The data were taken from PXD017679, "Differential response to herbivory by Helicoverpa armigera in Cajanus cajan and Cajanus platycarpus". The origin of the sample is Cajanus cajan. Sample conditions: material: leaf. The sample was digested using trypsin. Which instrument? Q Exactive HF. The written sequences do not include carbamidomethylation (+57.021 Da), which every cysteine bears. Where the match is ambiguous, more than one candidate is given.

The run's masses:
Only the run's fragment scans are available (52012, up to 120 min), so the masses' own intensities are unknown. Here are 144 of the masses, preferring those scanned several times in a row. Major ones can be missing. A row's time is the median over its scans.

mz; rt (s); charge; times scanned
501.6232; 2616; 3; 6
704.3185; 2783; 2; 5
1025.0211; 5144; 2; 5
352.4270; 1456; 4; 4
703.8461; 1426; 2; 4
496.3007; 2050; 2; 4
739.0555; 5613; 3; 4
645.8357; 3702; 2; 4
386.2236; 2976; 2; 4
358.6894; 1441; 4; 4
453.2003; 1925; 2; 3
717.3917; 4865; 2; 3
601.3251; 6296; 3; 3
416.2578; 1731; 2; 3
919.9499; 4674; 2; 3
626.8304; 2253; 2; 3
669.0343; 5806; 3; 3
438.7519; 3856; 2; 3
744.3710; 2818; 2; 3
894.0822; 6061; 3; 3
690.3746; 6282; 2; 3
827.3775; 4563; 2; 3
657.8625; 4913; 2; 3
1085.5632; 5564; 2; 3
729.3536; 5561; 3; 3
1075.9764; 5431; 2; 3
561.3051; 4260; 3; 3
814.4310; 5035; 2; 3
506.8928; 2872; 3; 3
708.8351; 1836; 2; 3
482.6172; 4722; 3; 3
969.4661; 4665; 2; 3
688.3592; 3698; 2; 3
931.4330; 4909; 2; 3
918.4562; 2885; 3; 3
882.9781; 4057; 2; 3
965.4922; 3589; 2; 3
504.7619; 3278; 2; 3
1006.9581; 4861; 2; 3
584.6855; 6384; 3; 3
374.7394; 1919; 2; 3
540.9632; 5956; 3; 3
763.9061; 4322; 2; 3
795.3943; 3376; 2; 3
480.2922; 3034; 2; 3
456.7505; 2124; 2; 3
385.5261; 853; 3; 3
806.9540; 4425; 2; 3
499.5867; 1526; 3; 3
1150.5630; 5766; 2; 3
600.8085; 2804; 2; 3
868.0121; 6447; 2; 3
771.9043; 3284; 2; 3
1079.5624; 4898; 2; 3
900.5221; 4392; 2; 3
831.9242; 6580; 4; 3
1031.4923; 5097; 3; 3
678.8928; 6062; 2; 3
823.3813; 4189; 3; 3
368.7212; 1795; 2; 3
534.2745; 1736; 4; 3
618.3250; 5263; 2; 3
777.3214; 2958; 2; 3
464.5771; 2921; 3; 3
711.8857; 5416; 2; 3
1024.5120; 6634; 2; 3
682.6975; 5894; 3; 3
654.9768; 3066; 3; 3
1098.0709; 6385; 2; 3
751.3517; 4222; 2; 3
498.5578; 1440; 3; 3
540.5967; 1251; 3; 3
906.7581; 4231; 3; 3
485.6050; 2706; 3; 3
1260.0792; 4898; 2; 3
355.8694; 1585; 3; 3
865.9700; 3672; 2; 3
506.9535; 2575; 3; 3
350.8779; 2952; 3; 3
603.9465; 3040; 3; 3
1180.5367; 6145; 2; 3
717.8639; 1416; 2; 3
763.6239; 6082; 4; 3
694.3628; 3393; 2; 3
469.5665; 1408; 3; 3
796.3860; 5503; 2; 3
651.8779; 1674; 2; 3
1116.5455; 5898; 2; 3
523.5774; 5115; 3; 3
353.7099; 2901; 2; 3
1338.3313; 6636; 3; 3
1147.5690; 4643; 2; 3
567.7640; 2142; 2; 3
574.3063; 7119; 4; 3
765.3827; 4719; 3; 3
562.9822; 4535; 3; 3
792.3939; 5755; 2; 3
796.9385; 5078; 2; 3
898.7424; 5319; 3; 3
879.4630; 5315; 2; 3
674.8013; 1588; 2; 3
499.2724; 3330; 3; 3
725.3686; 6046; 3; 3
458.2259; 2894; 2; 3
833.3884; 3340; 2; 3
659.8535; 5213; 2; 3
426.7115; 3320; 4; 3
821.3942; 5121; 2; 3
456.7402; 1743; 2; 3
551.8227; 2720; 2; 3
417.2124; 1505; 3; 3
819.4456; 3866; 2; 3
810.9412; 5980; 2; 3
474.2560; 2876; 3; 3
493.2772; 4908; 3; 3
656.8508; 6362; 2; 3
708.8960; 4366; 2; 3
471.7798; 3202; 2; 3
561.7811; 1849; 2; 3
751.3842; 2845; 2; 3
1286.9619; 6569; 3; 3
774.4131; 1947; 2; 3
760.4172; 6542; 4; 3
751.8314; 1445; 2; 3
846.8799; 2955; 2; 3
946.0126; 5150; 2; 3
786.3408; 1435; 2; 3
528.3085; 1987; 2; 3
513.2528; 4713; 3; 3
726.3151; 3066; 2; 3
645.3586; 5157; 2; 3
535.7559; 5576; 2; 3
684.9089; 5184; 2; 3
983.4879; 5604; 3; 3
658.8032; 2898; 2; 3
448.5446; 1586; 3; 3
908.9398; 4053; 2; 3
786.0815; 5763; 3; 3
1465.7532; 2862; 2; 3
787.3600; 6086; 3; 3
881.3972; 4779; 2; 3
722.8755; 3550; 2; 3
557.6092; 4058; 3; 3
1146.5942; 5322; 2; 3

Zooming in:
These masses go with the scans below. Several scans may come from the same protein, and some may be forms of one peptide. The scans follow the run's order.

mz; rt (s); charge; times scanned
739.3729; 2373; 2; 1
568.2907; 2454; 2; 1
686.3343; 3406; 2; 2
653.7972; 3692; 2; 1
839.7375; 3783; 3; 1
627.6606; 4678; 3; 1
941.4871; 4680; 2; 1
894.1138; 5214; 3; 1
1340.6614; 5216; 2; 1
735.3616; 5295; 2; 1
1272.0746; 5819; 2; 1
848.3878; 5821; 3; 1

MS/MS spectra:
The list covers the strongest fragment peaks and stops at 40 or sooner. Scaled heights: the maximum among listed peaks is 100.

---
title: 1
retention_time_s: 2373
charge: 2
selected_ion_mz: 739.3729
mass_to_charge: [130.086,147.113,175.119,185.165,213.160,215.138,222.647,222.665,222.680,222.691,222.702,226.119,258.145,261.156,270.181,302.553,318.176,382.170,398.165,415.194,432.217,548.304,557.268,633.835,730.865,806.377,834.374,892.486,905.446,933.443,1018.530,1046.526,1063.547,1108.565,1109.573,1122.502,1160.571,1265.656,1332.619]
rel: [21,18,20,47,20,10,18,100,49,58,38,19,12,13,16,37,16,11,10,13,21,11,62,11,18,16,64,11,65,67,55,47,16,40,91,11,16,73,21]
Match: ADRVDGGYVLNGNK (prob. 0.99)
From: Isovaleryl-CoA dehydrogenase, mitochondrial (KK1_022114, A0A151TN61)
Peak identities: 130.086 (y1-NH3); 147.113 (y1); 261.156 (y2); 318.176 (y3); 415.194 (y4-NH3); 432.217 (y4); 557.268 (b5); 730.865 (parent-NH3++); 806.377 (a8); 834.374 (b8); 905.446 (a9); 933.443 (b9); 1018.530 (a10); 1046.526 (b10); 1160.571 (b11)

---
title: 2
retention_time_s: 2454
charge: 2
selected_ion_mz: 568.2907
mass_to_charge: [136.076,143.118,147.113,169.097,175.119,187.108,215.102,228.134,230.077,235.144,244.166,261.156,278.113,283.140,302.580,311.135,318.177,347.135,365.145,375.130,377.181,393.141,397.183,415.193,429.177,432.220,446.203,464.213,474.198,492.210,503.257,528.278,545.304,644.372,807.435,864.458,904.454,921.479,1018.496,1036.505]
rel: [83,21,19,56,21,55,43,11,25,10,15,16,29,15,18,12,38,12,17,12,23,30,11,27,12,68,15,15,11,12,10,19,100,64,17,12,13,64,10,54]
Against scan 1, this peptide measures about 342.16 Da lighter. Recurring here: that scan's y1, y2, y3 and y4. Shifted by that mass: scan 1's b5 to 215.102 (b2 here), b8 to 492.210 (b5 here).
Match: VDGGYVLNGNK (prob. 0.99)
From: Isovaleryl-CoA dehydrogenase, mitochondrial (KK1_022114, A0A151TN61)
Peak identities: 136.076 (imm. Y); 147.113 (y1); 187.108 (a2); 215.102 (b2); 228.134 (int. LN); 230.077 (int. DGG); 261.156 (y2); 278.113 (int. GGY); 311.135 (b4-H2O); 318.177 (y3); 377.181 (int. GGYV); 393.141 (int. DGGY); 415.193 (y4-NH3); 432.220 (y4); 464.213 (a5); 474.198 (b5-H2O); 492.210 (b5); 528.278 (y5-NH3); 545.304 (y5); 644.372 (y6); 807.435 (y7); 864.458 (y8); 904.454 (y9-NH3); 921.479 (y9); 1018.496 (y10-H2O); 1036.505 (y10)

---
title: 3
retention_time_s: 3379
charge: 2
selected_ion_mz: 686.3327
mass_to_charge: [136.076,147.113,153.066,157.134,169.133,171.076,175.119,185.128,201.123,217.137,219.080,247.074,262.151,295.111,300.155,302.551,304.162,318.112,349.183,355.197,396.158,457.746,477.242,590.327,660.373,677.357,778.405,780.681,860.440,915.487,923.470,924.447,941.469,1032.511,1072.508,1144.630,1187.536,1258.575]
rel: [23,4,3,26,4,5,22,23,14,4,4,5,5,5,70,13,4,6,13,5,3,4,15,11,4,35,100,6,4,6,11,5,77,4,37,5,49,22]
Match: IADMYTSLQSSR (prob. 0.99)
From: Isovaleryl-CoA dehydrogenase, mitochondrial (KK1_022114, A0A151TN61)
Peak identities: 136.076 (imm. Y); 157.134 (a2); 175.119 (y1); 185.128 (b2); 201.123 (int. SL); 219.080 (int. DM-CO); 247.074 (int. DM); 262.151 (y2); 295.111 (int. MY); 300.155 (b3); 318.112 (int. ADM); 349.183 (y3); 396.158 (int. MYT); 477.242 (y4); 590.327 (y5); 677.357 (y6); 778.405 (y7); 924.447 (y8-NH3); 941.469 (y8); 1072.508 (y9); 1187.536 (y10); 1258.575 (y11)

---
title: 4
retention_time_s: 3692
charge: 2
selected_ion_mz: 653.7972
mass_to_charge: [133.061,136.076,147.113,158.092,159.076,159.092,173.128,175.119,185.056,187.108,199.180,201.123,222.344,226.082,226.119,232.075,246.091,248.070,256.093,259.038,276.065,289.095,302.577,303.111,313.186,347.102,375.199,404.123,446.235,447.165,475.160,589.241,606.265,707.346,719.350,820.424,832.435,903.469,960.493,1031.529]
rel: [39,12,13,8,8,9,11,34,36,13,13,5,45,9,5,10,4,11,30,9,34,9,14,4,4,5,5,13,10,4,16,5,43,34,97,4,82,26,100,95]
Match: DCAGAILCAAER (prob. 0.99)
From: Isovaleryl-CoA dehydrogenase, mitochondrial (KK1_022114, A0A151TN61)
Peak identities: 158.092 (y1-NH3); 175.119 (y1); 232.075 (int. CA); 248.070 (a2); 276.065 (b2); 289.095 (int. CAG); 303.111 (int. CAA); 313.186 (int. AGAI); 347.102 (b3); 375.199 (y3); 404.123 (b4); 446.235 (y4); 447.165 (a5); 475.160 (b5); 589.241 (y5-NH3); 606.265 (y5); 719.350 (y6); 832.435 (y7); 903.469 (y8); 960.493 (y9); 1031.529 (y10)

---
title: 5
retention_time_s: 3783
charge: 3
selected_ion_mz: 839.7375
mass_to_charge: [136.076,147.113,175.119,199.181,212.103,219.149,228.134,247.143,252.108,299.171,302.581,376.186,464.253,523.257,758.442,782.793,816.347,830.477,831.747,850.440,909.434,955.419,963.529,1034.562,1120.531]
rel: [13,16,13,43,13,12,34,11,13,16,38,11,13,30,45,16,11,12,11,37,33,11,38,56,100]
Match: LISGDHVGALAM[Oxidation]SEPNSGSDVVSMK (prob. 0.90)
From: Isovaleryl-CoA dehydrogenase, mitochondrial (KK1_022114, A0A151TN61)
Peak identities: 147.113 (y1); 199.181 (a2); 212.103 (int. PN); 228.134 (int. VGA); 464.253 (y4); 850.440 (b9); 909.434 (y9); 963.529 (b10); 1034.562 (b11); 1120.531 (y11)

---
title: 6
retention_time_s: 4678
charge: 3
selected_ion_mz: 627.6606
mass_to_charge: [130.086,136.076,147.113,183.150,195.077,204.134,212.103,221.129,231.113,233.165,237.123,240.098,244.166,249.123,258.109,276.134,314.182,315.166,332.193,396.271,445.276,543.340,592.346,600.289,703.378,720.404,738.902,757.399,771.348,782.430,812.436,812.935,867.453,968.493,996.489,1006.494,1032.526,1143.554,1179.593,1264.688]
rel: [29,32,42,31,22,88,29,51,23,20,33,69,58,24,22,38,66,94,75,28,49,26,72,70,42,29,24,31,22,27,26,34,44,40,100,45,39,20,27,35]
Match: EQFGRPIGEFQFIQGK (prob. 0.99)
From: Isovaleryl-CoA dehydrogenase, mitochondrial (KK1_022114, A0A151TN61)
Peak identities: 130.086 (y1-NH3); 147.113 (y1); 204.134 (y2); 240.098 (b2-H2O); 258.109 (b2); 276.134 (int. QF); 314.182 (y3-H2O); 315.166 (y3-NH3); 332.193 (y3); 445.276 (y4); 592.346 (y5); 600.289 (b5-H2O); 703.378 (y6-NH3); 720.404 (y6); 738.902 (y13++); 812.436 (y14++); 812.935 (y14++ iso1); 867.453 (b8-H2O); 996.489 (b9-H2O); 1143.554 (b10-H2O)

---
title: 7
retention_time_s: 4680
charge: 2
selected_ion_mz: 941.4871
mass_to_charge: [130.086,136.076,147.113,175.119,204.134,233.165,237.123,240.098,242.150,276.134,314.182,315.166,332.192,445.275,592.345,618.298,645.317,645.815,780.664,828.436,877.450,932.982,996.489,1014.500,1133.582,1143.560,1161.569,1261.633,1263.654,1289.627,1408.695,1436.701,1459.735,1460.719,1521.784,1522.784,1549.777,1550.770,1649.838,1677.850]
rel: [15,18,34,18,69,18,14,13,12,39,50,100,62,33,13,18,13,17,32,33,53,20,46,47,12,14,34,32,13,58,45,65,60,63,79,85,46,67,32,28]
Match: EQFGRPIGEFQFIQGK selected as M+1 (prob. 0.99)
From: Isovaleryl-CoA dehydrogenase, mitochondrial (KK1_022114, A0A151TN61)
Peak identities: 130.086 (y1-NH3); 147.113 (y1); 204.134 (y2); 240.098 (b2-H2O); 242.150 (int. IQ); 276.134 (int. QF); 314.182 (y3-H2O); 315.166 (y3-NH3); 332.192 (y3); 445.275 (y4); 592.345 (y5); 618.298 (b5); 645.317 (b11++); 645.815 (b11++ iso1); 828.436 (b7); 996.489 (b9-H2O); 1014.500 (b9); 1143.560 (b10-H2O); 1161.569 (b10); 1261.633 (a11); 1289.627 (b11); 1408.695 (a12); 1436.701 (b12); 1521.784 (a13); 1522.784 (a13 iso1); 1549.777 (b13); 1550.770 (b13 iso1); 1649.838 (a14); 1677.850 (b14)

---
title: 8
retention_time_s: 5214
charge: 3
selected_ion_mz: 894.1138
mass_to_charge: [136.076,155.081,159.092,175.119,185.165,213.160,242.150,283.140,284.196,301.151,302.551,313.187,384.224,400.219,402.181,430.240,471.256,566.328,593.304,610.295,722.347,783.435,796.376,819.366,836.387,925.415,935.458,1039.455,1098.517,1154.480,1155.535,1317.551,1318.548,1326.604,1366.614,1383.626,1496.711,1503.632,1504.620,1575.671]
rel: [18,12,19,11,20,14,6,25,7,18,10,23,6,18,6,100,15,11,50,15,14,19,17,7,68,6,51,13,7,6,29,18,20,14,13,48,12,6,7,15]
Match: ATQVALQAIQCLGGNGYVNEYPTGR (prob. 0.99)
From: Isovaleryl-CoA dehydrogenase, mitochondrial (KK1_022114, A0A151TN61)
Peak identities: 136.076 (imm. Y); 155.081 (b2-H2O); 175.119 (y1); 242.150 (int. LQ); 283.140 (b3-H2O); 284.196 (int. VAL); 301.151 (b3); 313.187 (int. ALQ); 384.224 (int. ALQA); 400.219 (b4); 402.181 (int. IQC); 430.240 (y4); 471.256 (b5); 566.328 (b6-H2O); 593.304 (y5); 722.347 (y6); 783.435 (b8); 819.366 (y7-NH3); 836.387 (y7); 935.458 (y8); 1098.517 (y9); 1155.535 (y10); 1326.604 (y12); 1383.626 (y13); 1496.711 (y14)

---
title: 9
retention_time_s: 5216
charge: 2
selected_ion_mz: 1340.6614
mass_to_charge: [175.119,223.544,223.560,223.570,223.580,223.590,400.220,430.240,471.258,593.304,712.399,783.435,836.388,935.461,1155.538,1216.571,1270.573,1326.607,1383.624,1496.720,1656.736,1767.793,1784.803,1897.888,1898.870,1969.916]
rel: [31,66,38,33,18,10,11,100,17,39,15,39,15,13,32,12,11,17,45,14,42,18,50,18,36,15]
The same neutral mass as scan 8, at another charge and at about the same time. The peaks in common include that scan's y4, y5, y7, y8, y10, y12, y13 and y14.
Match: ATQVALQAIQCLGGNGYVNEYPTGR (prob. 0.99)
From: Isovaleryl-CoA dehydrogenase, mitochondrial (KK1_022114, A0A151TN61)
Peak identities: 175.119 (y1); 400.220 (b4); 430.240 (y4); 471.258 (b5); 593.304 (y5); 712.399 (b7); 783.435 (b8); 836.388 (y7); 935.461 (y8); 1155.538 (y10); 1326.607 (y12); 1383.624 (y13); 1496.720 (y14); 1656.736 (y15); 1784.803 (y16); 1897.888 (y17)

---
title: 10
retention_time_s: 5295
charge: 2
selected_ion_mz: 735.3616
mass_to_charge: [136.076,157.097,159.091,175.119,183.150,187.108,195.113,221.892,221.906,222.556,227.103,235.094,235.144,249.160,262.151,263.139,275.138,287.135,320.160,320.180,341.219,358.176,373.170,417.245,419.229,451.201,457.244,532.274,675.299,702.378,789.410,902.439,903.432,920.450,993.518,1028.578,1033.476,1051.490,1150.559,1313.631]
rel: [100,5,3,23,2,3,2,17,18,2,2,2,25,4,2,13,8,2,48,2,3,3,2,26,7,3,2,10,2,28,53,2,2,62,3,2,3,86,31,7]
Match: GVYVMMSGLDLER (prob. 0.99)
From: Isovaleryl-CoA dehydrogenase, mitochondrial (KK1_022114, A0A151TN61)
Peak identities: 136.076 (imm. Y); 157.097 (b2); 175.119 (y1); 235.144 (int. VY-CO); 263.139 (int. VY); 287.135 (y2-NH3); 320.160 (b3); 373.170 (int. SGLD); 417.245 (y3); 419.229 (b4); 532.274 (y4); 702.378 (y6); 789.410 (y7); 902.439 (y8-H2O); 903.432 (y8-NH3); 920.450 (y8); 1033.476 (y9-H2O); 1051.490 (y9); 1150.559 (y10); 1313.631 (y11)

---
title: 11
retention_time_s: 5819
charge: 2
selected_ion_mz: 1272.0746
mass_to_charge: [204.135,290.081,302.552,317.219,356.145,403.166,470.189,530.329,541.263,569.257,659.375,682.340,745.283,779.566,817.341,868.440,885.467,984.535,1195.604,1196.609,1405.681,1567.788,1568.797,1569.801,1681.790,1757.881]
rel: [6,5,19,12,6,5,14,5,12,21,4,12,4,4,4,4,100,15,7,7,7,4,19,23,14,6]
Match: GSDTCELVFENCFVPEENVLGK (prob. 0.90)
From: Isovaleryl-CoA dehydrogenase, mitochondrial (KK1_022114, A0A151TN61)
Peak identities: 204.135 (y2); 290.081 (int. CE); 317.219 (y3); 356.145 (int. PEE); 403.166 (int. CEL); 470.189 (int. PEEN); 530.329 (y5); 569.257 (int. PEENV); 659.375 (y6); 682.340 (int. PEENVL); 745.283 (b7-H2O); 868.440 (y8-NH3); 885.467 (y8); 984.535 (y9); 1405.681 (y12); 1681.790 (y14)

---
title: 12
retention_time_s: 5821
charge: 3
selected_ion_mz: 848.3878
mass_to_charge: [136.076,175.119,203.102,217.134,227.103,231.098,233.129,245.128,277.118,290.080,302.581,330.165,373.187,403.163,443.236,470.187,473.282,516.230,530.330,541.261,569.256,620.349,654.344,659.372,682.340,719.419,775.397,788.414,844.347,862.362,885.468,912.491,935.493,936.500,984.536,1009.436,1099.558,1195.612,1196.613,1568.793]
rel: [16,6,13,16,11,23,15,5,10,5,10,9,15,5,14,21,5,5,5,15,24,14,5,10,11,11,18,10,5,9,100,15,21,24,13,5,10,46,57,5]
Same neutral mass as scan 11, at another charge and at about the same time. Recurring here: scan 11's y5, y6, y8 and y9.
Match: GSDTCELVFENCFVPEENVLGK (prob. 0.90)
From: Isovaleryl-CoA dehydrogenase, mitochondrial (KK1_022114, A0A151TN61)
Peak identities: 403.163 (int. CEL); 443.236 (y8++); 470.187 (int. PEEN); 530.330 (y5); 569.256 (int. PEENV); 659.372 (y6); 682.340 (int. PEENVL); 788.414 (y7); 844.347 (b8-H2O); 862.362 (b8); 885.468 (y8); 984.536 (y9); 1009.436 (b9)

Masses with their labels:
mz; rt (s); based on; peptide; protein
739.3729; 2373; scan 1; ADRVDGGYVLNGNK; Isovaleryl-CoA dehydrogenase, mitochondrial (A0A151TN61)
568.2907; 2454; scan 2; VDGGYVLNGNK; Isovaleryl-CoA dehydrogenase, mitochondrial (A0A151TN61)
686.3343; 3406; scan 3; IADMYTSLQSSR; Isovaleryl-CoA dehydrogenase, mitochondrial (A0A151TN61)
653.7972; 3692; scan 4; DCAGAILCAAER; Isovaleryl-CoA dehydrogenase, mitochondrial (A0A151TN61)
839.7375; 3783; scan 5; LISGDHVGALAM[Oxidation]SEPNSGSDVVSMK; Isovaleryl-CoA dehydrogenase, mitochondrial (A0A151TN61)
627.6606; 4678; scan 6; EQFGRPIGEFQFIQGK; Isovaleryl-CoA dehydrogenase, mitochondrial (A0A151TN61)
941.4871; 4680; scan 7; EQFGRPIGEFQFIQGK selected as M+1; Isovaleryl-CoA dehydrogenase, mitochondrial (A0A151TN61)
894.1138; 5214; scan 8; ATQVALQAIQCLGGNGYVNEYPTGR; Isovaleryl-CoA dehydrogenase, mitochondrial (A0A151TN61)
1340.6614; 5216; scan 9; ATQVALQAIQCLGGNGYVNEYPTGR; Isovaleryl-CoA dehydrogenase, mitochondrial (A0A151TN61)
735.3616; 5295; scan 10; GVYVMMSGLDLER; Isovaleryl-CoA dehydrogenase, mitochondrial (A0A151TN61)
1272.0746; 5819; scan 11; GSDTCELVFENCFVPEENVLGK; Isovaleryl-CoA dehydrogenase, mitochondrial (A0A151TN61)
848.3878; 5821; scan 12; GSDTCELVFENCFVPEENVLGK; Isovaleryl-CoA dehydrogenase, mitochondrial (A0A151TN61)

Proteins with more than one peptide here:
- Scans 1, 2, 3, 4, 5, 6, 7, 8, 9, 10, 11 and 12: 9 peptides of Isovaleryl-CoA dehydrogenase, mitochondrial (KK1_022114, A0A151TN61). These scans cover residues 143-167, 170-183, 235-256, 260-272, 298-325 and 344-380 of its 410 residues.